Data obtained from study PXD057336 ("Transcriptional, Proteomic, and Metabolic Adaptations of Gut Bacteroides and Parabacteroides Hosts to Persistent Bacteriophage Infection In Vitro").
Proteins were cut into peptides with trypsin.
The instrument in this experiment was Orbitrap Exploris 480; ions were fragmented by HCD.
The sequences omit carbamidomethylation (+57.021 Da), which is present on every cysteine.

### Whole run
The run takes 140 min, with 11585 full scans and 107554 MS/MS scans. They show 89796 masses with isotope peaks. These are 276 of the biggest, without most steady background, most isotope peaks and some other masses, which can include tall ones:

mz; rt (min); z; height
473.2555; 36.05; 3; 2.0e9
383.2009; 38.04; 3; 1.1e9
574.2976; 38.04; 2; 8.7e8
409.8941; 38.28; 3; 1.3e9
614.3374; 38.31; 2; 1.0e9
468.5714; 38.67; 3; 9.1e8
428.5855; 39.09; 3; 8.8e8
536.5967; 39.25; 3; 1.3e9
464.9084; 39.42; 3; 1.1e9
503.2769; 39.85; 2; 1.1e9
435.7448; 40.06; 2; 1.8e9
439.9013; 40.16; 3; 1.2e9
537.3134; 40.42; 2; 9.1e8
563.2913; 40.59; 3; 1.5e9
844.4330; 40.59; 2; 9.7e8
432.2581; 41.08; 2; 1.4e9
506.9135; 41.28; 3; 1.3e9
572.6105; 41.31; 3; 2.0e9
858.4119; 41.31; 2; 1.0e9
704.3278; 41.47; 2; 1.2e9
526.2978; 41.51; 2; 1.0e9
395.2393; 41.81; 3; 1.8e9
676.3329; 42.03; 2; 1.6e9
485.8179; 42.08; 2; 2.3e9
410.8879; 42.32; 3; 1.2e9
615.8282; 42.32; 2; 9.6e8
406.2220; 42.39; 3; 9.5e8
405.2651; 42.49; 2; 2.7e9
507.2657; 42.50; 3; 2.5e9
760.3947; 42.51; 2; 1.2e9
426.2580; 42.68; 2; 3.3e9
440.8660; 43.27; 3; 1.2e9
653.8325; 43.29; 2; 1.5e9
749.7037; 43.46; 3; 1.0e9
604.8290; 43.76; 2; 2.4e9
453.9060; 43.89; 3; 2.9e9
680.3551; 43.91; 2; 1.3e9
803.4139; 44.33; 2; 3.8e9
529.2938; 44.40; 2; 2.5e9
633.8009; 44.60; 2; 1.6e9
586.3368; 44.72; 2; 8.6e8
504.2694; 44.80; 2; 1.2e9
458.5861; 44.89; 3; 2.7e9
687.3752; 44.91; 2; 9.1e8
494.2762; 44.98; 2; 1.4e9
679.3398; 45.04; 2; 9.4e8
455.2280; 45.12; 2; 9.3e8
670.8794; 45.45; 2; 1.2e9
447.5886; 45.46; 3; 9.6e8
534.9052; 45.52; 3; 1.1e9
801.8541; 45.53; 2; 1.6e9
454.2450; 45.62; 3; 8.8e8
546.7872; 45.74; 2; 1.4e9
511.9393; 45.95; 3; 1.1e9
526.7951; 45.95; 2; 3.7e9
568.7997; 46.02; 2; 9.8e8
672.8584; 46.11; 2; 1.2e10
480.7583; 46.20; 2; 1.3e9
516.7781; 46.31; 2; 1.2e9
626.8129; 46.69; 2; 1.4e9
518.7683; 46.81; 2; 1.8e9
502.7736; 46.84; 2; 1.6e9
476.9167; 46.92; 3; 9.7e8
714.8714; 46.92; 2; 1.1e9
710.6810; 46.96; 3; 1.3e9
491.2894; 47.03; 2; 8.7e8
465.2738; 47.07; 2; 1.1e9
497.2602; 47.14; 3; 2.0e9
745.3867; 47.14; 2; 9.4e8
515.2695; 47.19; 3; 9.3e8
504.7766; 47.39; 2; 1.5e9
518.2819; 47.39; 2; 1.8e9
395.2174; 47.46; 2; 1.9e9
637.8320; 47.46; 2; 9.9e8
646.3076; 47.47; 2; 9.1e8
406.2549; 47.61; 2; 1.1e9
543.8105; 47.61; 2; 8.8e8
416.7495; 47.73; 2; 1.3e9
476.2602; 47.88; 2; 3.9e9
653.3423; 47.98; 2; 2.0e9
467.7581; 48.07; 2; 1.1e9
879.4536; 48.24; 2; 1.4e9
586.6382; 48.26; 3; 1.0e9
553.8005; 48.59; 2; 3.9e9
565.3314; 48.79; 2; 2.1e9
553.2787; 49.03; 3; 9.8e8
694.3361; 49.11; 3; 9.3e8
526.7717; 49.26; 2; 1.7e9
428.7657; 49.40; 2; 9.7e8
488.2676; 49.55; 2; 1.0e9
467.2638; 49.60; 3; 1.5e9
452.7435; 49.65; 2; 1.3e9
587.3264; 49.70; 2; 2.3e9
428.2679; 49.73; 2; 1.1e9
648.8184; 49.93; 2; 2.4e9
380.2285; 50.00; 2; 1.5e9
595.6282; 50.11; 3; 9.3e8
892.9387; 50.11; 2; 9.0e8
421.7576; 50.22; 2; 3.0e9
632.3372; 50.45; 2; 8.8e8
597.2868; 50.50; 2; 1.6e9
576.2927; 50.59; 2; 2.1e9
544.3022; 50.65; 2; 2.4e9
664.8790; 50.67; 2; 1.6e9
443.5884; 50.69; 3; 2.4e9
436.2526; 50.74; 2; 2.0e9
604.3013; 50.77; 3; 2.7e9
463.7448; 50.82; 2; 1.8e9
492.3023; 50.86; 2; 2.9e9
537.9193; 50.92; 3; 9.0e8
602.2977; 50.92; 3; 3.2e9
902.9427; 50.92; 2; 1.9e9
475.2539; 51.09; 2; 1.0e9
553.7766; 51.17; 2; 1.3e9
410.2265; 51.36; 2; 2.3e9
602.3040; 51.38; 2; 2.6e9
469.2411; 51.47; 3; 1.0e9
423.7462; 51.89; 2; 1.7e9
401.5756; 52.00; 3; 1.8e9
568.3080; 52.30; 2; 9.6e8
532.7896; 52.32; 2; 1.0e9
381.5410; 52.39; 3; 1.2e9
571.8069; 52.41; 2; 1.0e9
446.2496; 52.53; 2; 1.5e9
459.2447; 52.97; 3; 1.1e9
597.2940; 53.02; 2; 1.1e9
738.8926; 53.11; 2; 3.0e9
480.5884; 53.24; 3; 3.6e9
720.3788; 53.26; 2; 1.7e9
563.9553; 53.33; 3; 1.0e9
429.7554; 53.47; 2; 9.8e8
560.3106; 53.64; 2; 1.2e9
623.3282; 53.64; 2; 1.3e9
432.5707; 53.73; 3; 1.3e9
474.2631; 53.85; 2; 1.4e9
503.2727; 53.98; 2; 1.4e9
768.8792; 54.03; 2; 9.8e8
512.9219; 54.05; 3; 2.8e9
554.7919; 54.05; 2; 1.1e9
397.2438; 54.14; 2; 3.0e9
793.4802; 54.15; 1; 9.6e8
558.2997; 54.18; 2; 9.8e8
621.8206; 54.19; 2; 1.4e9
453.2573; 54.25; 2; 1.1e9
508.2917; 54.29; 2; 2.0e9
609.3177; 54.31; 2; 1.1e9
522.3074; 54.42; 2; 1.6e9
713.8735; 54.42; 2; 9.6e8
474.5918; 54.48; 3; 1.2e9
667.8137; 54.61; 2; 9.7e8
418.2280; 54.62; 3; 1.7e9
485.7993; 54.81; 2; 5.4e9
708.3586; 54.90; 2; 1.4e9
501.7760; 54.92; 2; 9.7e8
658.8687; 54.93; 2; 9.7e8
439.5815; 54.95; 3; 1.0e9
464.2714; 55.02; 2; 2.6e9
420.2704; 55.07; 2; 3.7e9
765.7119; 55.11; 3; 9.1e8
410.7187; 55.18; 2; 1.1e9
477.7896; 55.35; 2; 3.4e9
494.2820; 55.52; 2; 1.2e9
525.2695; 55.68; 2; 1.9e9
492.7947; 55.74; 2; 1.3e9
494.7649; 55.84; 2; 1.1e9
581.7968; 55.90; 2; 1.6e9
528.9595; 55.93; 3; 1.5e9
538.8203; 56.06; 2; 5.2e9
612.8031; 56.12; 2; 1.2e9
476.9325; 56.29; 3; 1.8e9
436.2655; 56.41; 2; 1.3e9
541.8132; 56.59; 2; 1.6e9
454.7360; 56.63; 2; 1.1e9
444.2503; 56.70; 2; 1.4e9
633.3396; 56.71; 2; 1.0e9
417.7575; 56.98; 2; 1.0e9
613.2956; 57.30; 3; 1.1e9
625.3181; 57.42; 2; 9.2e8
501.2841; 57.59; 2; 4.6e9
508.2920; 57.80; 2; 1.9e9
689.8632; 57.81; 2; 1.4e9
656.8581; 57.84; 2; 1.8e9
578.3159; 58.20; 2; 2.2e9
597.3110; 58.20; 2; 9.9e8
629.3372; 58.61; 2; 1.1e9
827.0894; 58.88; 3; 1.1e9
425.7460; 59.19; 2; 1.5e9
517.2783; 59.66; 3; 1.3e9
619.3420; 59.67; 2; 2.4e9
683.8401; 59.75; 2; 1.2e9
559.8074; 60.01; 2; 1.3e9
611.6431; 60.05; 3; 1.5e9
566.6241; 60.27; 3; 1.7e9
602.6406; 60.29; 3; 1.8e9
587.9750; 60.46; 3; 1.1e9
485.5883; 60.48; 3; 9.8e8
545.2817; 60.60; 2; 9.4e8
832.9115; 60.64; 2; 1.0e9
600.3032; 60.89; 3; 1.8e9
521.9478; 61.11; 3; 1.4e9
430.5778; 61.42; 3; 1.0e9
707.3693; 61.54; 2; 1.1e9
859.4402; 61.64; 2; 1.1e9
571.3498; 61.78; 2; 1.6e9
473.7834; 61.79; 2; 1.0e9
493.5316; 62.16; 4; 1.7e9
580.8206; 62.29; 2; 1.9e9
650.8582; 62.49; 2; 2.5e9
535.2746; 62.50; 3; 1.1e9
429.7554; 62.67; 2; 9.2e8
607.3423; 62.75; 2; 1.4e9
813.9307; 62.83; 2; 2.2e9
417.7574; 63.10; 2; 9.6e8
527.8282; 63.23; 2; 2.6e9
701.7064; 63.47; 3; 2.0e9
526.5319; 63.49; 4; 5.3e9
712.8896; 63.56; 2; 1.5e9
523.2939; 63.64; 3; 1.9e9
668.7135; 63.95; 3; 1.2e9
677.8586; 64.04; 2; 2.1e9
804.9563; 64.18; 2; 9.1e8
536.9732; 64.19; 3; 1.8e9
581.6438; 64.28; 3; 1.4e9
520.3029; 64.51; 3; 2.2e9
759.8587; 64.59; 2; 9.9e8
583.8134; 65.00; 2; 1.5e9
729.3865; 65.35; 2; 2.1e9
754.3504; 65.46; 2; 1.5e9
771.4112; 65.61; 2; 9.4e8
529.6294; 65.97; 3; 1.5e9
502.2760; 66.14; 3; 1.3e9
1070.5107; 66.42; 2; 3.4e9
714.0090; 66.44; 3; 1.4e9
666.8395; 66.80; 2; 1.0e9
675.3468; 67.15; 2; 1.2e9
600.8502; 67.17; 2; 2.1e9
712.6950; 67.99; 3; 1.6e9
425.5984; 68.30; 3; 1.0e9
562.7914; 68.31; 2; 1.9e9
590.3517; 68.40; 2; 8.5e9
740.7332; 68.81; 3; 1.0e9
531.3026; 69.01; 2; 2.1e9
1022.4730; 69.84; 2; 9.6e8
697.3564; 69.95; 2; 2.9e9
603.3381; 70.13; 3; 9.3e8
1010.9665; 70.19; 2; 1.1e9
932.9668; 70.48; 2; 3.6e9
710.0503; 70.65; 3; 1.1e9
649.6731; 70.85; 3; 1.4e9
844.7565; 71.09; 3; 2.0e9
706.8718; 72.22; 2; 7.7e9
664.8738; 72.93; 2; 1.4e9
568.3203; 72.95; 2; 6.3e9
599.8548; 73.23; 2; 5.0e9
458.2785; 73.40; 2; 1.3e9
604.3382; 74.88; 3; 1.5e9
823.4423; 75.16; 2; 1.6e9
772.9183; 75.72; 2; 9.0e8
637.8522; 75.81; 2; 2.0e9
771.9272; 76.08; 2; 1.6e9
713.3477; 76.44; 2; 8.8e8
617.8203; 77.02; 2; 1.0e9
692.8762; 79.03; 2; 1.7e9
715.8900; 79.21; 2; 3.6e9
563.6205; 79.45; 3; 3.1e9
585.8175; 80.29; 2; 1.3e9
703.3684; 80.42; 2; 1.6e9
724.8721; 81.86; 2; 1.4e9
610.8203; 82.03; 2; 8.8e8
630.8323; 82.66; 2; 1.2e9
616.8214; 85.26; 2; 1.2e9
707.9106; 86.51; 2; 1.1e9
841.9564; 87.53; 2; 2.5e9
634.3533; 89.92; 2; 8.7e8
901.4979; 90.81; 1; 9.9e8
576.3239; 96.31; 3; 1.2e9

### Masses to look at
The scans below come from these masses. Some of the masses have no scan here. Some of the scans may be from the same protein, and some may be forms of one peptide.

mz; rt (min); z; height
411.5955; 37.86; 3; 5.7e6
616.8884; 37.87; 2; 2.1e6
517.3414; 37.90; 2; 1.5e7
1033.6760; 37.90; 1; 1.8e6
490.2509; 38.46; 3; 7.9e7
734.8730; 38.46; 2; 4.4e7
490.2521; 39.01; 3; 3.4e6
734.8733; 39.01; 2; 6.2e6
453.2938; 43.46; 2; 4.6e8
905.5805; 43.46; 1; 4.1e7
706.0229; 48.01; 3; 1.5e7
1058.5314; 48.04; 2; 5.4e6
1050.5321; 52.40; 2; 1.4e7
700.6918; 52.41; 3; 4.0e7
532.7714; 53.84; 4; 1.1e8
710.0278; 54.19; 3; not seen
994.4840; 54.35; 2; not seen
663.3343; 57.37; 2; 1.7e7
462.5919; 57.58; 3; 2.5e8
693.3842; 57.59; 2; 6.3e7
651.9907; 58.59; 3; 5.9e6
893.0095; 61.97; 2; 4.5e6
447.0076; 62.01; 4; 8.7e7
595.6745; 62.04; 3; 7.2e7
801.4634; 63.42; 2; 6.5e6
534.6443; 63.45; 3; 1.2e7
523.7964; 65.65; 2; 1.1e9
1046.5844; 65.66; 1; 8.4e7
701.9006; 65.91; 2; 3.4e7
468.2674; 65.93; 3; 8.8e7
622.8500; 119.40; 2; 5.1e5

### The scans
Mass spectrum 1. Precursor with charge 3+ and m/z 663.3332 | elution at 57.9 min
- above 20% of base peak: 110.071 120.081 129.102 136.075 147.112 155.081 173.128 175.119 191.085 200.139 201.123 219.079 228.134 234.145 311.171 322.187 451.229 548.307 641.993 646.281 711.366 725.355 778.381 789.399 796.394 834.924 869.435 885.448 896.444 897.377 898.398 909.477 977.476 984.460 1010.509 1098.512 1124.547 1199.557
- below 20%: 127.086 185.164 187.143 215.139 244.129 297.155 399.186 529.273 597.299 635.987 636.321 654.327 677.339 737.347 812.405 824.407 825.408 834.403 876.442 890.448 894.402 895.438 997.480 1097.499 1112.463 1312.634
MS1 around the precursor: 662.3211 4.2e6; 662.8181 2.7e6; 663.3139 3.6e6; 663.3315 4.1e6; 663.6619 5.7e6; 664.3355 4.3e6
Marked peaks:
- 147.11: y1 +K
- 234.15: y2 +S
- 548.31: y5 +SNL
- 711.37: y6 +Y
- 812.41: y7 +T
- 869.44: y8 +G
- 984.46: y9 +D
- 1098.51: y10 +N
- 1199.56: y11 +T
- 1312.63: y12 +L
- 778.38: y14^2 +DK
- 834.92: y15^2 +I
- 885.45: y16^2 +T
- 219.08: b2 +M[Oxidation]A
- 129.10: y1-H2O
- 876.44: y16-H2O^2
- 155.08: b2-CH4SO
- 191.09: a2
- 641.99: precursor-CH4SO^3
- 136.08: imm. Y
Leading candidate: M[Oxidation]ATIDKLTNDGTYSNLSK
Chance of being right: 90%
Protein: Small ribosomal subunit protein uS2 (rpsB, Q8A0Z4, Bacteroides thetaiotaomicron)
Another precursor seems to contribute: SDLTLAQTTYGR (2+, m/z 663.34): y1 175.12, y5 597.30, y6 725.36, y7 796.39, y8 909.48

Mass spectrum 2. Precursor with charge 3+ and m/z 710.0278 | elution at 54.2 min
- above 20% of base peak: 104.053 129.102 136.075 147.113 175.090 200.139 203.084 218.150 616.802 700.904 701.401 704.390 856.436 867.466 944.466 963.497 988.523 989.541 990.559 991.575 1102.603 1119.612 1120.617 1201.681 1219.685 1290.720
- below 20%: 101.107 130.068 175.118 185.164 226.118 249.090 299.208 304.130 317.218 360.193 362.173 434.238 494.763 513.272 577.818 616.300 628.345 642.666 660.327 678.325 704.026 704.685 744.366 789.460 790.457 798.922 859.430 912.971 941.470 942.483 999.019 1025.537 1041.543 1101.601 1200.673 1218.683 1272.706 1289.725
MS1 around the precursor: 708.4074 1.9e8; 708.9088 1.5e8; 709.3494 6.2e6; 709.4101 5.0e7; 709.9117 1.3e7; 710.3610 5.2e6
Marked peaks:
- 175.12: y1 +R
- 867.47: y7
- 434.24: y7^2
- 1025.54: y9 +GT
- 513.27: y9^2
- 678.33: y12^2 +TND
- 798.92: y14^2 +KL
- 856.44: y15^2 +D
- 912.97: y16^2 +I
- 963.50: y17^2 +T
- 642.67: y17^3
- 999.02: y18^2 +A
- 203.08: b2 +MA
- 304.13: b3 +T
- 660.33: b6 +IDK
- 988.52: b9 +LTN
- 494.76: b9^2
- 175.09: a2
- 704.03: precursor-H2O^3
- 101.11: imm. K
- 104.05: imm. M
- 136.08: imm. Y
Leading candidate: MATIDKLTNDGTYSNLSKR
Chance of being right: 99%
Protein: Small ribosomal subunit protein uS2 (rpsB, Q8A0Z4, Bacteroides thetaiotaomicron)

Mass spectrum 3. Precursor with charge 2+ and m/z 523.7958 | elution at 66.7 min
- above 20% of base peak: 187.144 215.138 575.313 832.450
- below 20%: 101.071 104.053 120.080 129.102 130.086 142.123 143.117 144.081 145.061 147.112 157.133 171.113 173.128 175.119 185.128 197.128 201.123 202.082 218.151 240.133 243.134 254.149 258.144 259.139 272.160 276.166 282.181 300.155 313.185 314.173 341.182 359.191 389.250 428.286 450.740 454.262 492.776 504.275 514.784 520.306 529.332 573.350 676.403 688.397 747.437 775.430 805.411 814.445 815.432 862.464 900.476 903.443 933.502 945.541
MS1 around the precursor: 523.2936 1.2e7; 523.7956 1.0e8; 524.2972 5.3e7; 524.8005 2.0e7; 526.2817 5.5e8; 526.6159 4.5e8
Marked peaks:
- 175.12: y1 +R
- 276.17: y2 +T
- 389.25: y3 +L
- 504.28: y4 +D
- 575.31: y5 +A
- 688.40: y6 +I
- 775.43: y7 +S
- 832.45: y8 +G
- 945.54: y9 +L
- 215.14: b2 +TL
- 272.16: b3 +G
- 359.19: b4 +S
- 259.14: y2-NH3
- 814.45: y8-H2O
- 815.43: y8-NH3
- 197.13: b2-H2O
- 254.15: b3-H2O
- 341.18: b4-H2O
- 454.26: b5-H2O
- 187.14: a2
- 514.78: precursor-H2O^2
- 143.12: int. LG-CO
- 145.06: int. GS
- 157.13: int. IA-CO
- 171.11: int. LG
- 173.13: int. SI-CO
- 185.13: int. IA
- 201.12: int. SI
- 240.13: int. LGS-H2O
- 258.14: int. LGS
- 300.16: int. IAD
Leading candidate: TLGSIADLTR
Chance of being right: 99%
Protein: Small ribosomal subunit protein uS2 (rpsB, Q8A0Z4, Bacteroides thetaiotaomicron)

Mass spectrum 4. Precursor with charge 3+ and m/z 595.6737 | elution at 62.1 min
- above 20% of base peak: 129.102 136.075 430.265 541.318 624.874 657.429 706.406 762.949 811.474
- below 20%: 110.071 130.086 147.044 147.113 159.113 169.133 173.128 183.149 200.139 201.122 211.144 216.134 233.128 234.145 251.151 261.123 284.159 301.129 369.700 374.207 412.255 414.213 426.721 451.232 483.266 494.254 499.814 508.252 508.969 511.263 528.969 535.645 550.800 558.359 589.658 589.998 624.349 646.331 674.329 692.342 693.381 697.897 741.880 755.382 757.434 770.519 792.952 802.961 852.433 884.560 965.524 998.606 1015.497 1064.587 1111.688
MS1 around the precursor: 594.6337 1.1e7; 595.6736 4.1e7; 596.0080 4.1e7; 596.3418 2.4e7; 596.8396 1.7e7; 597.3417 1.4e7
Marked peaks:
- 147.11: y1 +K
- 693.38: y13^2
- 757.43: y14^2 +K
- 792.95: y15^2 +A
- 528.97: y15^3
- 201.12: b2 +TV
- 129.10: y1-H2O
- 130.09: y1-NH3
- 200.14: y2-H2O
- 173.13: a2
- 590.00: precursor-NH3^3
Leading candidate: TVAKVDEAAEALKQIAK
Chance of being right: 90%
Protein: Small ribosomal subunit protein uS2 (rpsB, Q8A0Z4, Bacteroides thetaiotaomicron)

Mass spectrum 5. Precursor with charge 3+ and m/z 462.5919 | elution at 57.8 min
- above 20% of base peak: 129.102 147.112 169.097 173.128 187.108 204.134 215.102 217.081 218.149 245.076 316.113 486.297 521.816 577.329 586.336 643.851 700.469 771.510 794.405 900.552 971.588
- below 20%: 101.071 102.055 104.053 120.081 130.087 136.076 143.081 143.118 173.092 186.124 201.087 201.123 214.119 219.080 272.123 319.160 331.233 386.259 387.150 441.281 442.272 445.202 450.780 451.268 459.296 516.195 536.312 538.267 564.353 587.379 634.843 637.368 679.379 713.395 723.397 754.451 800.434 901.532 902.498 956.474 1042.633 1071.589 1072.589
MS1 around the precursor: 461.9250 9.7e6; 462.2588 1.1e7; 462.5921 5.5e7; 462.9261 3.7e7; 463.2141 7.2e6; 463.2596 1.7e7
Marked peaks:
- 147.11: y1 +K
- 218.15: y2 +A
- 331.23: y3 +I
- 459.30: y4 +Q
- 587.38: y5 +K
- 700.47: y6 +L
- 771.51: y7 +A
- 386.26: y7^2
- 900.55: y8 +E
- 450.78: y8^2
- 971.59: y9 +A
- 486.30: y9^2
- 1042.63: y10 +A
- 521.82: y10^2
- 586.34: y11^2 +E
- 643.85: y12^2 +D
- 215.10: b2 +VD
- 129.10: y1-H2O
- 130.09: y1-NH3
- 201.12: y2-NH3
- 441.28: y4-H2O
- 442.27: y4-NH3
- 577.33: y11-H2O^2
- 634.84: y12-H2O^2
- 187.11: a2
- 143.08: int. AA
- 173.09: int. EA-CO
- 201.09: int. EA
- 217.08: int. DE-CO
- 245.08: int. DE
- 272.12: int. EAA
- 316.11: int. DEA
- 387.15: int. DEAA
- 101.07: imm. Q
- 102.06: imm. E
Leading candidate: VDEAAEALKQIAK
Chance of being right: 99%
Protein: Small ribosomal subunit protein uS2 (rpsB, Q8A0Z4, Bacteroides thetaiotaomicron)
Another precursor seems to contribute: MDDLIYR (2+, m/z 463.23): y3 451.27, y4 564.35, y5 679.38, y6 794.41

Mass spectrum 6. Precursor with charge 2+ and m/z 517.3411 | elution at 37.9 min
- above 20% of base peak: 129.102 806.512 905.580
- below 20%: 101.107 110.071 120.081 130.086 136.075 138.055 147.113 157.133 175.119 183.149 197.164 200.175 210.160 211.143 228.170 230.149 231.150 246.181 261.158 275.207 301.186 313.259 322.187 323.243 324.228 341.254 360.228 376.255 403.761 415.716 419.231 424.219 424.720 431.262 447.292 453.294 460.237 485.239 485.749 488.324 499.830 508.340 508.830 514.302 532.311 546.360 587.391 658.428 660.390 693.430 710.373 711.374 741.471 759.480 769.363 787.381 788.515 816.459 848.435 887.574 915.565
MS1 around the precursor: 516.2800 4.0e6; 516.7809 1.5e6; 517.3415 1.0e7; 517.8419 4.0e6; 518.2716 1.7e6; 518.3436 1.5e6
Marked peaks:
- 147.11: y1 +K
- 275.21: y2 +K
- 376.26: y3 +T
- 447.29: y4 +A
- 546.36: y5 +V
- 693.43: y6 +F
- 806.51: y7 +L
- 403.76: y7^2
- 905.58: y8 +V
- 453.29: y8^2
- 228.17: b2 +KV
- 341.25: b3 +L
- 488.32: b4 +F
- 587.39: b5 +V
- 658.43: b6 +A
- 759.48: b7 +T
- 887.57: b8 +K
- 129.10: y1-H2O
- 130.09: y1-NH3
- 210.16: b2-H2O
- 211.14: b2-NH3
- 323.24: b3-H2O
- 324.23: b3-NH3
- 741.47: b7-H2O
- 101.11: a1
- 200.18: a2
- 313.26: a3
- 508.34: precursor-H2O^2
- 508.83: precursor-NH3^2
- 230.15: int. TK
- 261.16: int. LF
- 301.19: int. ATK
- 360.23: int. VLF
- 419.23: int. FVAT
- 431.26: int. LFVA
- 120.08: imm. F
Leading candidate: KVLFVATKK
Chance of being right: 99%
Protein: Small ribosomal subunit protein uS2 (rpsB, Q8A0Z4, Bacteroides thetaiotaomicron)

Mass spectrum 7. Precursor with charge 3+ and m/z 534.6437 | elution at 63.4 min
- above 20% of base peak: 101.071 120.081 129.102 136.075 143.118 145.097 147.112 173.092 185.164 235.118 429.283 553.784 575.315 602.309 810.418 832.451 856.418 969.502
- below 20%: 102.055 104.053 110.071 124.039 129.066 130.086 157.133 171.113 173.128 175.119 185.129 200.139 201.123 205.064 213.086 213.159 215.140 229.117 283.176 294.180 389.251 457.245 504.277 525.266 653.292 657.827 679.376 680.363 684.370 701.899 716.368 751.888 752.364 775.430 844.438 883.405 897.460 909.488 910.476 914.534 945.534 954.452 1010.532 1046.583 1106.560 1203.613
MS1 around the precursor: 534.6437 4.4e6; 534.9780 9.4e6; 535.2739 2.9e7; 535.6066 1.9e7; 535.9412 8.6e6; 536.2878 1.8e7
Against scan 3, the neutral mass is about 555.33 Da heavier. Recurring here: that scan's y1, y3, y4, y5, y7, y8 and y9. Shifted by that mass: that scan's b4 to 914.53 (b9 here).
Marked peaks:
- 175.12: y1 +R
- 389.25: y3 +LT
- 504.28: y4 +D
- 575.32: y5 +A
- 775.43: y7 +SI
- 832.45: y8 +G
- 945.53: y9 +L
- 1046.58: y10 +T
- 701.90: y13^2 +LDK
- 200.14: b2 +AK
- 914.53: b9
Leading candidate: AKLDKTLGSIADLTR
Chance of being right: 90%
Protein: Small ribosomal subunit protein uS2 (rpsB, Q8A0Z4, Bacteroides thetaiotaomicron)
Another precursor seems to contribute: TAVEPHIGDVQYFK (3+, m/z 535.27): y1 147.11, b2 173.09, y2 294.18, y3 457.25, y5 684.37, y7 856.42, y8 969.50, y9 1106.56, y10 1203.61

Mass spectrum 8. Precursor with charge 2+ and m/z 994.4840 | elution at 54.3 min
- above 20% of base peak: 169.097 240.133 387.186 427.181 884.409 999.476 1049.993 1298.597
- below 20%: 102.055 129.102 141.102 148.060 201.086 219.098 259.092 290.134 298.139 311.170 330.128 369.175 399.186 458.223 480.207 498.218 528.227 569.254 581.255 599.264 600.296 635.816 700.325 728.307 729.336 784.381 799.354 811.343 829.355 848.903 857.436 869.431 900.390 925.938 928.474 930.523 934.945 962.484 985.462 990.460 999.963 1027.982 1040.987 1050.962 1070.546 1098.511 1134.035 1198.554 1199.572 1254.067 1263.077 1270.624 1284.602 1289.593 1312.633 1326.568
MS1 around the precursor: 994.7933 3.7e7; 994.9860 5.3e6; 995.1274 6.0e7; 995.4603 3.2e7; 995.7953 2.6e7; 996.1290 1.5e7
Same neutral mass as scan 1, in a different charge state, but 4 min earlier. Recurring here: that scan's y8, y10, y11 and y12.
Marked peaks:
- 869.43: y8
- 1098.51: y10 +ND
- 1199.57: y11 +T
- 1312.63: y12 +L
- 129.10: y1-H2O
- 962.48: precursor-CH4SO^2
- 985.46: precursor-H2O^2
Leading candidate: M[Oxidation]ATIDKLTNDGTYSNLSK
Chance of being right: 60%
Close rivals: anything else (confidence 40%)
Protein: Small ribosomal subunit protein uS2 (rpsB, Q8A0Z4, Bacteroides thetaiotaomicron), if the peptide is right
Another precursor seems to contribute: KAAEEAEKAAAEAPAEEATETPAEEAPAAE (3+, m/z 994.79): y1 148.06, y2 219.10, y3 290.13, y4 387.19, y5 458.22, b6 600.30, b7 729.34, b8 857.44, b9 928.47, b11 1070.55, b13 1270.62

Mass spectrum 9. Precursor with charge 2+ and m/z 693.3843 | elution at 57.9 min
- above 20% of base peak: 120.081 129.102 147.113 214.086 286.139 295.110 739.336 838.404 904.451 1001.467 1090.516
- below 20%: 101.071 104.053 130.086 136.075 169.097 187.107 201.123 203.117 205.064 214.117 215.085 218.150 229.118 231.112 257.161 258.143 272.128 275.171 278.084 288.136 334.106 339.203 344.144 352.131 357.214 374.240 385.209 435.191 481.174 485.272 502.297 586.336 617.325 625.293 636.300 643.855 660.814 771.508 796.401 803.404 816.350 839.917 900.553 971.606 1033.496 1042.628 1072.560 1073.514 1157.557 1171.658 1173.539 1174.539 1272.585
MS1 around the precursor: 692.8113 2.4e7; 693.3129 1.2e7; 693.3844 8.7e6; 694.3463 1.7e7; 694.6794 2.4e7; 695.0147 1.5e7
The same neutral mass as scan 5, at another charge and at about the same time. Shared peaks include scan 5's y1, y2, y7, y8, y10, y11^2 and y12^2.
Marked peaks:
- 147.11: y1 +K
- 218.15: y2 +A
- 771.51: y7
- 900.55: y8 +E
- 1042.63: y10 +AA
- 1171.66: y11 +E
- 586.34: y11^2
- 643.86: y12^2 +D
- 344.14: b3 +VDE
- 129.10: y1-H2O
- 130.09: y1-NH3
- 201.12: y2-NH3
- 187.11: a2
- 101.07: imm. Q
Leading candidate: VDEAAEALKQIAK
Chance of being right: 90%
Protein: Small ribosomal subunit protein uS2 (rpsB, Q8A0Z4, Bacteroides thetaiotaomicron)
Another precursor seems to contribute: FM[Oxidation]GETWDQVQK (2+, m/z 692.81): y2 275.17, b2 295.11, b3 352.13, y3 374.24, b4 481.17, y4 502.30, y5 617.33, y6 803.40, y7 904.45, y8 1033.50, y9 1090.52

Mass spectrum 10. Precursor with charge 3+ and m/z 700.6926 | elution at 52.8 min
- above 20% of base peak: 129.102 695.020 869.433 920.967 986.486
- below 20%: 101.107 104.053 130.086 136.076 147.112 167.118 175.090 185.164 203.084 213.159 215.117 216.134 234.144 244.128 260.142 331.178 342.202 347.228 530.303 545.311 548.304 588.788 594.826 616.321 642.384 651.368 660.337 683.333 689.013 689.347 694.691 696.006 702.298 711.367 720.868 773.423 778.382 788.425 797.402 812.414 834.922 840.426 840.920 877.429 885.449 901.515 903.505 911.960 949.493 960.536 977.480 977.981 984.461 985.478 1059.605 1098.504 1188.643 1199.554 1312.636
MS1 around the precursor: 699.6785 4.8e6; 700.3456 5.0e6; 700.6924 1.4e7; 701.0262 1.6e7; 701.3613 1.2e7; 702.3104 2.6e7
Relative to scan 1, the neutral mass is about 112.08 Da heavier. The peaks in common include that scan's y8, y9, y10, y11, y12, y14^2, y15^2 and y16^2.
Marked peaks:
- 147.11: y1 +K
- 234.14: y2 +S
- 347.23: y3 +L
- 548.30: y5 +SN
- 711.37: y6 +Y
- 812.41: y7 +T
- 869.43: y8 +G
- 984.46: y9 +D
- 1098.50: y10 +N
- 1199.55: y11 +T
- 1312.64: y12 +L
- 720.87: y13^2 +K
- 778.38: y14^2 +D
- 834.92: y15^2 +I
- 885.45: y16^2 +T
- 920.97: y17^2 +A
- 986.49: y18^2 +M
- 260.14: b2 +KM
- 331.18: b3 +A
- 545.31: b5 +TI
- 660.34: b6 +D
- 788.43: b7 +K
- 901.52: b8 +L
- 616.32: b11^2 +TND
- 877.43: b16^2
- 977.48: b18^2 +LS
- 129.10: y1-H2O
- 130.09: y1-NH3
- 216.13: y2-H2O
- 911.96: y17-H2O^2
- 977.98: y18-NH3^2
- 101.11: a1
- 694.69: precursor-H2O^3
- 695.02: precursor-NH3^3
- 175.09: int. MA-CO
- 203.08: int. MA
- 244.13: int. DK
- 104.05: imm. M
- 136.08: imm. Y
Leading candidate: KMATIDKLTNDGTYSNLSK
Chance of being right: 99%
Protein: Small ribosomal subunit protein uS2 (rpsB, Q8A0Z4, Bacteroides thetaiotaomicron)

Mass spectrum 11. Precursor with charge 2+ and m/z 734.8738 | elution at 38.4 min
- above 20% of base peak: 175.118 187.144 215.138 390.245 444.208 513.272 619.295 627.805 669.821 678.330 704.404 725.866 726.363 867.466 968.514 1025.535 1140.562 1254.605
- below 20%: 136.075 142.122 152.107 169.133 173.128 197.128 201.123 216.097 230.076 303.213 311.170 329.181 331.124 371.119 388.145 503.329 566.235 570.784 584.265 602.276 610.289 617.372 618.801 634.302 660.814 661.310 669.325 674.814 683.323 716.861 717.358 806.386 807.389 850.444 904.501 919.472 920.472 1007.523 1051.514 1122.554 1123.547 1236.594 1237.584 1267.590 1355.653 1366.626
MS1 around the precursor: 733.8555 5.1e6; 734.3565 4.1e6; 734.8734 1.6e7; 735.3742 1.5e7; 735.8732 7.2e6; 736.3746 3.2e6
Relative to scan 2, this peptide measures about 659.33 Da lighter. The peaks in common include that scan's y1, y7, y9, y9^2 and y12^2.
Marked peaks:
- 175.12: y1 +R
- 303.21: y2 +K
- 390.25: y3 +S
- 503.33: y4 +L
- 617.37: y5 +N
- 704.40: y6 +S
- 867.47: y7 +Y
- 968.51: y8 +T
- 1025.54: y9 +G
- 513.27: y9^2
- 1140.56: y10 +D
- 570.78: y10^2
- 1254.61: y11 +N
- 627.81: y11^2
- 1355.65: y12 +T
- 678.33: y12^2
- 215.14: b2 +LT
- 329.18: b3 +N
- 444.21: b4 +D
- 602.28: b6 +GT
- 850.44: y7-NH3
- 1007.52: y9-H2O
- 1122.55: y10-H2O
- 1236.59: y11-H2O
- 1237.58: y11-NH3
- 618.80: y11-H2O^2
- 619.30: y11-NH3^2
- 669.33: y12-H2O^2
- 669.82: y12-NH3^2
- 197.13: b2-H2O
- 311.17: b3-H2O
- 584.27: b6-H2O
- 187.14: a2
- 725.87: precursor-H2O^2
- 726.36: precursor-NH3^2
- 173.13: int. LS-CO
- 201.12: int. LS
- 216.10: int. TN
- 230.08: int. ND
- 331.12: int. TND
- 388.15: int. TNDG
- 136.08: imm. Y
- 1123.55: y10-H2O isotope
Leading candidate: LTNDGTYSNLSKR
Chance of being right: 99%
Protein: Small ribosomal subunit protein uS2 (rpsB, Q8A0Z4, Bacteroides thetaiotaomicron)

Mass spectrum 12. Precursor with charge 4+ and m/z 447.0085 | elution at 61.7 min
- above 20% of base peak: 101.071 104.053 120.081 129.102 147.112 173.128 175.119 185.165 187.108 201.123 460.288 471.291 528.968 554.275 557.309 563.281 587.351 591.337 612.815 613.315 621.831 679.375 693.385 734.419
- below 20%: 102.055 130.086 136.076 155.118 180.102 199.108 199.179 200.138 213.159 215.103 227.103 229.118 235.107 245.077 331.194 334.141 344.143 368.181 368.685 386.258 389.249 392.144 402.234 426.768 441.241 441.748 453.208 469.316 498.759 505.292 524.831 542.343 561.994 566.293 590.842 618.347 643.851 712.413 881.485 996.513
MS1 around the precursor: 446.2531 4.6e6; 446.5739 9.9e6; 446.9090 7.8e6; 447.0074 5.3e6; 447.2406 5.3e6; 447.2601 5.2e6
Same neutral mass as scan 4, at another charge and at about the same time. Shared peaks include scan 4's b2, y1, y13^2 and y15^3.
Marked peaks:
- 147.11: y1 +K
- 386.26: y7^2
- 643.85: y12^2
- 693.39: y13^2 +V
- 505.29: y14^3 +K
- 528.97: y15^3 +A
- 561.99: y16^3 +V
- 201.12: b2 +TV
- 129.10: y1-H2O
- 130.09: y1-NH3
- 200.14: y2-H2O
- 173.13: a2
- 101.07: imm. Q
- 102.06: imm. E
Leading candidate: TVAKVDEAAEALKQIAK
Chance of being right: 90%
Protein: Small ribosomal subunit protein uS2 (rpsB, Q8A0Z4, Bacteroides thetaiotaomicron)
Another precursor seems to contribute: LVEDFFGKAPSK (3+, m/z 446.57): b2 213.16, y4 402.23, y6 587.35, y7 734.42, y8 881.49, y9 996.51

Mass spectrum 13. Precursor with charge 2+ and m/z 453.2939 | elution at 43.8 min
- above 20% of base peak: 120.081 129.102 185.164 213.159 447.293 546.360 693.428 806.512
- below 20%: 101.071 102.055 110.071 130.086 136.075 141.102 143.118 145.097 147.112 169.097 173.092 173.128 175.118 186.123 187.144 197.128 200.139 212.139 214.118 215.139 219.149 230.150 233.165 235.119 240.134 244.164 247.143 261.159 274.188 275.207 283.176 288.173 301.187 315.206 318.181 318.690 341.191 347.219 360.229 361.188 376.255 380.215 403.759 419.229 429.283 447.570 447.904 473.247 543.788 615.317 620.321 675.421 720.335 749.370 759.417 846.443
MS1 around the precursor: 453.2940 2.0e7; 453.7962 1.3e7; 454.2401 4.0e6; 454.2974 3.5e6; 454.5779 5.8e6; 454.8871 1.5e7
Against scan 6, this peptide measures about 128.09 Da lighter. Recurring here: scan 6's y1, y2, y3, y4, y5, y6, y7 and y7^2. Moved by the same mass: scan 6's b3 to 213.16 (b2 here), b4 to 360.23 (b3 here).
Marked peaks:
- 147.11: y1 +K
- 275.21: y2 +K
- 376.26: y3 +T
- 447.29: y4 +A
- 546.36: y5 +V
- 693.43: y6 +F
- 347.22: y6^2
- 806.51: y7 +L
- 403.76: y7^2
- 213.16: b2 +VL
- 360.23: b3 +F
- 129.10: y1-H2O
- 130.09: y1-NH3
- 429.28: y4-H2O
- 675.42: y6-H2O
- 185.16: a2
- 145.10: int. AT-CO
- 173.09: int. AT
- 212.14: int. TK-H2O
- 219.15: int. FV-CO
- 230.15: int. TK
- 233.17: int. LF-CO
- 247.14: int. FV
- 261.16: int. LF
- 283.18: int. ATK-H2O
- 301.19: int. ATK
- 318.18: int. FVA
- 419.23: int. FVAT
- 120.08: imm. F
Leading candidate: VLFVATKK
Chance of being right: 99%
Protein: Small ribosomal subunit protein uS2 (rpsB, Q8A0Z4, Bacteroides thetaiotaomicron)

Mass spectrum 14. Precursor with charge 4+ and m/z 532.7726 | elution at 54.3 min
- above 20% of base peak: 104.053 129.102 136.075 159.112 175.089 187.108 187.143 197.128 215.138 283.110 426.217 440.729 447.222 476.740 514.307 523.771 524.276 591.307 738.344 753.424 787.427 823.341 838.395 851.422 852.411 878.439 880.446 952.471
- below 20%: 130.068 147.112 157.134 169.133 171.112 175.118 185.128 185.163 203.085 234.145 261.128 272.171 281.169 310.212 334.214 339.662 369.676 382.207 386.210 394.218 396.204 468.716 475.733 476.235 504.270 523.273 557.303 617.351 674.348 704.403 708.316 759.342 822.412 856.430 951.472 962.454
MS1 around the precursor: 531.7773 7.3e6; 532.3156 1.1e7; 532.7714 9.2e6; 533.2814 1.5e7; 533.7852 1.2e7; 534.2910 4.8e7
Same neutral mass as scan 2, at another charge and at about the same time. Recurring here: that scan's b2, y1 and y15^2.
Marked peaks:
- 175.12: y1 +R
- 704.40: y6
- 856.43: y15^2
- 203.09: b2 +MA
- 951.47: y8-NH3
- 504.27: y9-H2O^2
- 175.09: a2
- 104.05: imm. M
- 136.08: imm. Y
Leading candidate: MATIDKLTNDGTYSNLSKR
Chance of being right: 60%
Close rivals: anything else (confidence 40%)
Protein: Small ribosomal subunit protein uS2 (rpsB, Q8A0Z4, Bacteroides thetaiotaomicron), if the peptide is right

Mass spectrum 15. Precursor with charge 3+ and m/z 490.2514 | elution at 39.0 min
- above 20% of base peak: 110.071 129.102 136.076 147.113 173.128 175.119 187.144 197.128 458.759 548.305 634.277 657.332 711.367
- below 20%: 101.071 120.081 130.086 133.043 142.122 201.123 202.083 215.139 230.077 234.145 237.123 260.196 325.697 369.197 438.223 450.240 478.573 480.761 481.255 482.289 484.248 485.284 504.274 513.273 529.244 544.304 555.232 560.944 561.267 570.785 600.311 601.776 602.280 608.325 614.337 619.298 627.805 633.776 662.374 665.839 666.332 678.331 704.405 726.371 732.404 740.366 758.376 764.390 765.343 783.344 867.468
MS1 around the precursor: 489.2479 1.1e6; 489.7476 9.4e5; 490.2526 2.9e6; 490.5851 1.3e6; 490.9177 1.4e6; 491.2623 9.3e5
Same neutral mass as scan 11, in a different charge state. Shared peaks include that scan's b6, y1, y6, y7, y9^2, y10^2, y11^2 and y12^2.
Marked peaks:
- 175.12: y1 +R
- 704.41: y6
- 867.47: y7 +Y
- 513.27: y9^2 +GT
- 570.79: y10^2 +D
- 627.81: y11^2 +N
- 678.33: y12^2 +T
- 215.14: b2 +LT
- 602.28: b6
- 765.34: b7 +Y
- 619.30: y11-NH3^2
- 197.13: b2-H2O
- 187.14: a2
- 484.25: precursor-H2O^3
- 136.08: imm. Y
Leading candidate: LTNDGTYSNLSKR
Chance of being right: 99%
Protein: Small ribosomal subunit protein uS2 (rpsB, Q8A0Z4, Bacteroides thetaiotaomicron)

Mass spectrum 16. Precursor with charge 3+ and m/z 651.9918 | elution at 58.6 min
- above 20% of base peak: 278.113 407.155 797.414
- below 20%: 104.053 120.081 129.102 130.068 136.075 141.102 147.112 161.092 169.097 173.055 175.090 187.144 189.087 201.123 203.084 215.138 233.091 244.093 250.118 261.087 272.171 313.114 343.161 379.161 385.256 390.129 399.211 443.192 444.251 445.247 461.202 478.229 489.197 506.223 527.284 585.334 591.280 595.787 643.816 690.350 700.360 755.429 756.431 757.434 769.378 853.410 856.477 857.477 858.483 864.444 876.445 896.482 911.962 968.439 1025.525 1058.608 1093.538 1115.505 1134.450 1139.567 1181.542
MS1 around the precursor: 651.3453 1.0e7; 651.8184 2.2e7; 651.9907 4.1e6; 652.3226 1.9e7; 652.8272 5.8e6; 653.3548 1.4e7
Marked peaks:
- 147.11: y1 +K
- 1181.54: y11
- 591.28: y11^2
- 769.38: y14^2 +DKL
- 876.45: y16^2 +TI
- 911.96: y17^2 +A
- 203.08: b2 +MA
- 129.10: y1-H2O
- 399.21: b4-H2O
- 175.09: a2
- 104.05: imm. M
- 136.08: imm. Y
Leading candidate: MATIDKLTND[Dehydrated]GTYSNLSK
Chance of being right: 10%
Close rivals: MATIDKLT[Dehydrated]NDGTYSNLSK (confidence 10%); MATIDKLTNDGT[Dehydrated]YSNLSK (confidence 10%); MATIDKLTNDGTYS[Dehydrated]NLSK (confidence 5%); anything else (confidence 65%)
Same sequence; the site is what is uncertain.
Protein: Small ribosomal subunit protein uS2 (rpsB, Q8A0Z4, Bacteroides thetaiotaomicron), if the peptide is right

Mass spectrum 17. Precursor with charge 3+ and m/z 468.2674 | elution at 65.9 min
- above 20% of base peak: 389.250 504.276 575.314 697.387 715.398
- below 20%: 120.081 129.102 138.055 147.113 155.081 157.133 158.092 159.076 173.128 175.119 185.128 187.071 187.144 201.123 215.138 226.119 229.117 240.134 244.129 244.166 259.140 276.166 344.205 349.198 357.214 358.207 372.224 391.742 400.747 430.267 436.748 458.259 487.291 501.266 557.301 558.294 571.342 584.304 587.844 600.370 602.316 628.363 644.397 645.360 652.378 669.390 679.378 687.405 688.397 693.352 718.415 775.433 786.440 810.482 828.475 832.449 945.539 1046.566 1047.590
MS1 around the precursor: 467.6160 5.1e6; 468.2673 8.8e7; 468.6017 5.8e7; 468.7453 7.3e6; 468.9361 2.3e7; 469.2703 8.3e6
Against scan 7, this peptide measures about 199.13 Da lighter. The peaks in common include that scan's y1, y3, y4, y5, y7, y8, y9 and y10. Moved by the same mass: that scan's b9 to 715.40 (b7 here).
Marked peaks:
- 175.12: y1 +R
- 276.17: y2 +T
- 389.25: y3 +L
- 504.28: y4 +D
- 575.31: y5 +A
- 688.40: y6 +I
- 775.43: y7 +S
- 832.45: y8 +G
- 945.54: y9 +L
- 1046.57: y10 +T
- 587.84: y11^2 +K
- 645.36: y12^2 +D
- 229.12: b2 +LD
- 357.21: b3 +K
- 458.26: b4 +T
- 571.34: b5 +L
- 628.36: b6 +G
- 715.40: b7 +S
- 358.21: b7^2
- 828.48: b8 +I
- 158.09: y1-NH3
- 259.14: y2-NH3
- 372.22: y3-NH3
- 244.13: y4-NH3^2
- 557.30: y5-H2O
- 558.29: y5-NH3
- 697.39: b7-H2O
- 349.20: b7-H2O^2
- 810.48: b8-H2O
- 201.12: a2
- 430.27: a4
- 600.37: a6
- 687.41: a7
- 157.13: int. IA-CO
- 159.08: int. AD-CO
- 185.13: int. IA
- 187.07: int. AD
- 187.14: int. TL-CO
- 215.14: int. TL
Leading candidate: LDKTLGSIADLTR
Chance of being right: 99%
Protein: Small ribosomal subunit protein uS2 (rpsB, Q8A0Z4, Bacteroides thetaiotaomicron)

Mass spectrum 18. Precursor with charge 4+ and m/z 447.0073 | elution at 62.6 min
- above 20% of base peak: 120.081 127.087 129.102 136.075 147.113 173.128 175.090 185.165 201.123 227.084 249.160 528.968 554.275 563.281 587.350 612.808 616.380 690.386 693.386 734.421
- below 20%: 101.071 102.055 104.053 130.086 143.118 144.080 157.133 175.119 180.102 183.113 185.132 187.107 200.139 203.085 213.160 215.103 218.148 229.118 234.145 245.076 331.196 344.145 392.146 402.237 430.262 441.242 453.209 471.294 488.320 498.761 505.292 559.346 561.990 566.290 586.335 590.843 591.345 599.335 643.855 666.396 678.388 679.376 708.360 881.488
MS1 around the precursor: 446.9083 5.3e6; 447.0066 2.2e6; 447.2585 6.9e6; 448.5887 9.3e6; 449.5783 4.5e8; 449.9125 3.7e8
Same neutral mass as scan 4, in a different charge state and at about the same time. Recurring here: that scan's b2, y1, y13^2 and y15^3.
Marked peaks:
- 147.11: y1 +K
- 218.15: y2 +A
- 586.34: y11^2
- 643.86: y12^2 +D
- 693.39: y13^2 +V
- 505.29: y14^3 +K
- 528.97: y15^3 +A
- 561.99: y16^3 +V
- 201.12: b2 +TV
- 129.10: y1-H2O
- 130.09: y1-NH3
- 200.14: y2-H2O
- 183.11: b2-H2O
- 498.76: b10-H2O^2
- 173.13: a2
- 101.07: imm. Q
- 102.06: imm. E
Leading candidate: TVAKVDEAAEALKQIAK
Chance of being right: 99%
Protein: Small ribosomal subunit protein uS2 (rpsB, Q8A0Z4, Bacteroides thetaiotaomicron)
Another precursor seems to contribute: LVEDFFGKAPSK (3+, m/z 446.57): b2 213.16, y2 234.15, y3 331.20, y4 402.24, y6 587.35, y7 734.42, y8 881.49

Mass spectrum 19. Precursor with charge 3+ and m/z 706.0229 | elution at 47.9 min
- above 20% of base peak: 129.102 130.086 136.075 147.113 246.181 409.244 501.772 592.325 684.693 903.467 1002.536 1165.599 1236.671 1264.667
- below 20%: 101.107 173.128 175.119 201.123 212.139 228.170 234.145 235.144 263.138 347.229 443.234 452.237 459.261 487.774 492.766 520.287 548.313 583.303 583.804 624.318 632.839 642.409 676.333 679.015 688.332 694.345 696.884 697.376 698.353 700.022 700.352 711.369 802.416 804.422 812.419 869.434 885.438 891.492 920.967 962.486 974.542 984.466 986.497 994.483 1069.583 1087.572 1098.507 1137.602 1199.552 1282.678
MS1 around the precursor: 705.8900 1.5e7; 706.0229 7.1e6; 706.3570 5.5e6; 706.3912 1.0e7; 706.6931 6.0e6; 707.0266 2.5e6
Relative to scan 10, the neutral mass is about 15.99 Da heavier. Shared peaks include scan 10's y3, y6, y7, y8, y9, y10, y11 and y17^2. Shifted by that mass, divided by the ion's charge: that scan's b6 to 676.33, b7 to 804.42, b11^2 to 624.32, y18^2 to 994.48.
Marked peaks:
- 147.11: y1 +K
- 234.15: y2 +S
- 347.23: y3 +L
- 711.37: y6 +YSN
- 812.42: y7 +T
- 869.43: y8 +G
- 984.47: y9 +D
- 1098.51: y10 +N
- 1199.55: y11 +T
- 920.97: y17^2
- 994.48: y18^2 +M[Oxidation]
- 676.33: b6
- 804.42: b7 +K
- 459.26: b8^2 +L
- 624.32: b11^2 +TND
- 129.10: y1-H2O
- 130.09: y1-NH3
- 694.35: y6-NH3
- 962.49: y18-CH4SO^2
- 212.14: b2-CH4SO
- 101.11: a1
- 684.69: precursor-CH4SO^3
- 700.02: precursor-H2O^3
- 700.35: precursor-NH3^3
- 136.08: imm. Y
Leading candidate: KM[Oxidation]ATIDKLTNDGTYSNLSK
Chance of being right: 99%
Protein: Small ribosomal subunit protein uS2 (rpsB, Q8A0Z4, Bacteroides thetaiotaomicron)
Another precursor seems to contribute: SLYRPGQTVYVK (2+, m/z 705.89): b2 201.12, y2 246.18, y3 409.24, b4 520.29, b7 802.42, y8 891.49, b8 903.47, b9 1002.54, b10 1165.60, b11 1264.67

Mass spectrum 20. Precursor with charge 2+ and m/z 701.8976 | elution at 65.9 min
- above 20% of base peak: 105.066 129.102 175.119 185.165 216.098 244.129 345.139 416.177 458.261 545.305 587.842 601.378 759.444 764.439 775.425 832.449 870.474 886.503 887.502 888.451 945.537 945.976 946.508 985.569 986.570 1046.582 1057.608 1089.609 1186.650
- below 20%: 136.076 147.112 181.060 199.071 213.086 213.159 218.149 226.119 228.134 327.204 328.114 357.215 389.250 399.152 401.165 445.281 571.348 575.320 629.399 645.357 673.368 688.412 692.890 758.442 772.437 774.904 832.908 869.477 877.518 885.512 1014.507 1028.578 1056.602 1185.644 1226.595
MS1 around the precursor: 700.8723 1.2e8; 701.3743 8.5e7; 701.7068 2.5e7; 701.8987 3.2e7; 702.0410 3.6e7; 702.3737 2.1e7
Same neutral mass as scan 17, in a different charge state and at about the same time. Recurring here: scan 17's y3, y5, y7, y8, y9, y10, y11^2 and y12^2.
Marked peaks:
- 175.12: y1 +R
- 389.25: y3 +LT
- 575.32: y5 +AD
- 775.43: y7 +SI
- 832.45: y8 +G
- 945.54: y9 +L
- 1046.58: y10 +T
- 587.84: y11^2 +K
- 645.36: y12^2 +D
- 357.22: b3 +LDK
- 458.26: b4 +T
- 571.35: b5 +L
- 1028.58: y10-H2O
- 692.89: precursor-H2O^2
Leading candidate: LDKTLGSIADLTR
Chance of being right: 99%
Protein: Small ribosomal subunit protein uS2 (rpsB, Q8A0Z4, Bacteroides thetaiotaomicron)
Another precursor seems to contribute: SQEAVQEALNLAK (2+, m/z 700.87): y1 147.11, b2 216.10, y2 218.15, b3 345.14, b4 416.18, y6 629.40, y7 758.44, y8 886.50, y9 985.57, y10 1056.60, y11 1185.64

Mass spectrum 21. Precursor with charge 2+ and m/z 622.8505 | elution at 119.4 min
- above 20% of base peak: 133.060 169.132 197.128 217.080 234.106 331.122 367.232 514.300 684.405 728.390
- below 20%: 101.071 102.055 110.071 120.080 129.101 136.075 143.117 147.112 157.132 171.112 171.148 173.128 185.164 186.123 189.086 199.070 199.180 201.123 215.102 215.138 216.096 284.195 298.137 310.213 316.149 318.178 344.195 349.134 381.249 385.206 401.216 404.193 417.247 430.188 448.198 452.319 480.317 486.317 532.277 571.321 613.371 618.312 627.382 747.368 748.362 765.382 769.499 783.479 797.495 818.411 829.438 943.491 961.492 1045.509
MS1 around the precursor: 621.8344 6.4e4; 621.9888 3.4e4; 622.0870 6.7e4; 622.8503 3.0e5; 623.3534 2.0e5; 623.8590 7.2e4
Marked peaks:
- 133.06: y1 +N
- 234.11: y2 +T
- 349.13: y3 +D
- 448.20: y4 +V
- 618.31: y6 +GI
- 765.38: y7 +F
- 961.49: y9 +PV
- 171.11: b2 +LG
- 284.20: b3 +I
- 381.25: b4 +P
- 480.32: b5 +V
- 627.38: b6 +F
- 684.41: b7 +G
- 797.50: b8 +I
- 216.10: y2-H2O
- 217.08: y2-NH3
- 331.12: y3-H2O
- 430.19: y4-H2O
- 747.37: y7-H2O
- 943.49: y9-H2O
- 143.12: a2
- 452.32: a5
- 169.13: int. PV-CO
- 197.13: int. PV
- 215.10: int. VD
- 298.14: int. VDT-H2O
- 310.21: int. IPV
- 316.15: int. VDT
- 318.18: int. FGI
- 344.20: int. PVF
- 367.23: int. GIPV
- 385.21: int. GIVD
- 401.22: int. PVFG
- 417.25: int. VFGI
- 514.30: int. PVFGI
- 613.37: int. PVFGIV
- 120.08: imm. F
Leading candidate: LGIPVFGIVDTN
Chance of being right: 99%
Protein: Small ribosomal subunit protein uS2 (rpsB, Q8A0Z4, Bacteroides thetaiotaomicron)

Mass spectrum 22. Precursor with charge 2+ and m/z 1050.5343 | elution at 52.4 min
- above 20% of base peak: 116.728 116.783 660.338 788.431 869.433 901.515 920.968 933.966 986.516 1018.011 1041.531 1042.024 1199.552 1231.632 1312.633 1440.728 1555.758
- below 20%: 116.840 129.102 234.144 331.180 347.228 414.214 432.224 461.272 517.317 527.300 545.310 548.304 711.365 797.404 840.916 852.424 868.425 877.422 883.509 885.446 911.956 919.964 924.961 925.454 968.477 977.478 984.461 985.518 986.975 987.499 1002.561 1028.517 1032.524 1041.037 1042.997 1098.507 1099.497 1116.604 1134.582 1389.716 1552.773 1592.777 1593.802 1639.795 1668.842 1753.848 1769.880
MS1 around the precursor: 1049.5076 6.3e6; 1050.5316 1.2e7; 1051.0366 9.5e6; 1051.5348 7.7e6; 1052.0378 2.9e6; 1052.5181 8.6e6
The same neutral mass as scan 10, in a different charge state and at about the same time. The peaks in common include that scan's y6, y8, y9, y10, y11, y12, y16^2 and y17^2.
Marked peaks:
- 234.14: y2 +SK
- 347.23: y3 +L
- 461.27: y4 +N
- 548.30: y5 +S
- 711.37: y6 +Y
- 869.43: y8 +GT
- 984.46: y9 +D
- 1098.51: y10 +N
- 1199.55: y11 +T
- 1312.63: y12 +L
- 1440.73: y13 +K
- 1555.76: y14 +D
- 1668.84: y15 +I
- 1769.88: y16 +T
- 885.45: y16^2
- 920.97: y17^2 +A
- 331.18: b3 +KMA
- 432.22: b4 +T
- 545.31: b5 +I
- 660.34: b6 +D
- 788.43: b7 +K
- 901.52: b8 +L
- 1002.56: b9 +T
- 1116.60: b10 +N
- 1231.63: b11 +D
- 1552.77: b14 +GTY
- 1639.80: b15 +S
- 1753.85: b16 +N
- 877.42: b16^2
- 933.97: b17^2 +L
- 977.48: b18^2 +S
- 129.10: y1-H2O
- 911.96: y17-H2O^2
- 414.21: b4-H2O
- 527.30: b5-H2O
- 883.51: b8-H2O
- 868.43: b16-H2O^2
- 924.96: b17-H2O^2
- 925.45: b17-NH3^2
- 968.48: b18-H2O^2
- 517.32: a5
- 1041.53: precursor-H2O^2
- 1042.02: precursor-NH3^2
Leading candidate: KMATIDKLTNDGTYSNLSK
Chance of being right: 99%
Protein: Small ribosomal subunit protein uS2 (rpsB, Q8A0Z4, Bacteroides thetaiotaomicron)

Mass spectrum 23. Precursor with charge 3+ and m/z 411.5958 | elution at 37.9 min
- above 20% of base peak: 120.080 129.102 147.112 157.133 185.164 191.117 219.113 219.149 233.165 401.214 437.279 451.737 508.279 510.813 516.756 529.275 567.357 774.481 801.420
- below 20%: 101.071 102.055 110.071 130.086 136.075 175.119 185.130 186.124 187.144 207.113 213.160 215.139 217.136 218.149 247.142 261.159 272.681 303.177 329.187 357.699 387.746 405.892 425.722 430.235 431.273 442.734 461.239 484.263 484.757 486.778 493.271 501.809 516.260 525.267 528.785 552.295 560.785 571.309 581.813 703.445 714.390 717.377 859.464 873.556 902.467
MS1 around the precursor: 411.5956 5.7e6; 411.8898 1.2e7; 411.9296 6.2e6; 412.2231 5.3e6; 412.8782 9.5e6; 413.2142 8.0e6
Relative to scan 13, this peptide measures about 327.19 Da heavier. Recurring here: scan 13's b2 and y1. Shifted by that mass, divided by the ion's charge: that scan's y3 to 703.45 (y6 here), y4 to 774.48 (y7 here), y5 to 873.56 (y8 here), y6^2 to 510.81 (y9^2 here), y7^2 to 567.36 (y10^2 here).
Marked peaks:
- 147.11: y1 +K
- 218.15: y2 +A
- 703.45: y6
- 774.48: y7 +A
- 387.75: y7^2
- 873.56: y8 +V
- 437.28: y8^2
- 510.81: y9^2 +F
- 567.36: y10^2 +L
- 213.16: b2 +VL
- 129.10: y1-H2O
- 130.09: y1-NH3
- 501.81: y9-H2O^2
- 185.16: a2
- 101.07: imm. Q
- 120.08: imm. F
Leading candidate: VLFVATKKQAK
Chance of being right: 99%
Protein: Small ribosomal subunit protein uS2 (rpsB, Q8A0Z4, Bacteroides thetaiotaomicron)

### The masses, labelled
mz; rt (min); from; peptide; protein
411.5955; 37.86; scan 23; VLFVATKKQAK; rpsB
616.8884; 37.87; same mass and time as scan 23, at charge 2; VLFVATKKQAK; rpsB
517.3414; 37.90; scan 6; KVLFVATKK; rpsB
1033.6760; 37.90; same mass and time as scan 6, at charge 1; KVLFVATKK; rpsB
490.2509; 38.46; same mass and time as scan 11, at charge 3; LTNDGTYSNLSKR; rpsB
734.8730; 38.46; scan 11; LTNDGTYSNLSKR; rpsB
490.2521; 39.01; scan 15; LTNDGTYSNLSKR; rpsB
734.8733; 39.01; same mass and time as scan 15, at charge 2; LTNDGTYSNLSKR; rpsB
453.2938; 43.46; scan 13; VLFVATKK; rpsB
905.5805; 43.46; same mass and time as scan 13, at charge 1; VLFVATKK; rpsB
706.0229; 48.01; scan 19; KM[Oxidation]ATIDKLTNDGTYSNLSK; rpsB
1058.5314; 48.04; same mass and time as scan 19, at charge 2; KM[Oxidation]ATIDKLTNDGTYSNLSK; rpsB
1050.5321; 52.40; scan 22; KMATIDKLTNDGTYSNLSK; rpsB
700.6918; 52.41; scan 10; KMATIDKLTNDGTYSNLSK; rpsB
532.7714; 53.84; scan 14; MATIDKLTNDGTYSNLSKR (uncertain); rpsB, if the peptide is right
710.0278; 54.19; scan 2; MATIDKLTNDGTYSNLSKR; rpsB
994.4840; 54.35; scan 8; M[Oxidation]ATIDKLTNDGTYSNLSK (uncertain); rpsB, if the peptide is right
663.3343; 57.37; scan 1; M[Oxidation]ATIDKLTNDGTYSNLSK; rpsB
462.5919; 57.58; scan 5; VDEAAEALKQIAK; rpsB
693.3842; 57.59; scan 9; VDEAAEALKQIAK; rpsB
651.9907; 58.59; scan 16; MATIDKLTND[Dehydrated]GTYSNLSK (only a guess); rpsB, if the peptide is right
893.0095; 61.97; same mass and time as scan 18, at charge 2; TVAKVDEAAEALKQIAK; rpsB
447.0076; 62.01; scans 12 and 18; TVAKVDEAAEALKQIAK; rpsB
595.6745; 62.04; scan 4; TVAKVDEAAEALKQIAK; rpsB
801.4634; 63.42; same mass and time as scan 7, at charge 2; AKLDKTLGSIADLTR; rpsB
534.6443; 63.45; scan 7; AKLDKTLGSIADLTR; rpsB
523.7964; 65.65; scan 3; TLGSIADLTR; rpsB
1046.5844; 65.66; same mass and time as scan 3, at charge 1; TLGSIADLTR; rpsB
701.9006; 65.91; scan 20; LDKTLGSIADLTR; rpsB
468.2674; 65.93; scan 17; LDKTLGSIADLTR; rpsB
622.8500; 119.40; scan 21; LGIPVFGIVDTN; rpsB

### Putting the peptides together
- Scans 1, 2, 3, 4, 5, 6, 7, 9, 10, 11, 12, 13, 15, 17, 18, 19, 20, 21, 22 and 23: 13 peptides of Small ribosomal subunit protein uS2 (rpsB, Q8A0Z4, Bacteroides thetaiotaomicron). These scans cover residues 46-62, 66-77, 113-132, 142-156 and 179-190 of its 278 residues. Scans 8, 14 and 16 may belong here too.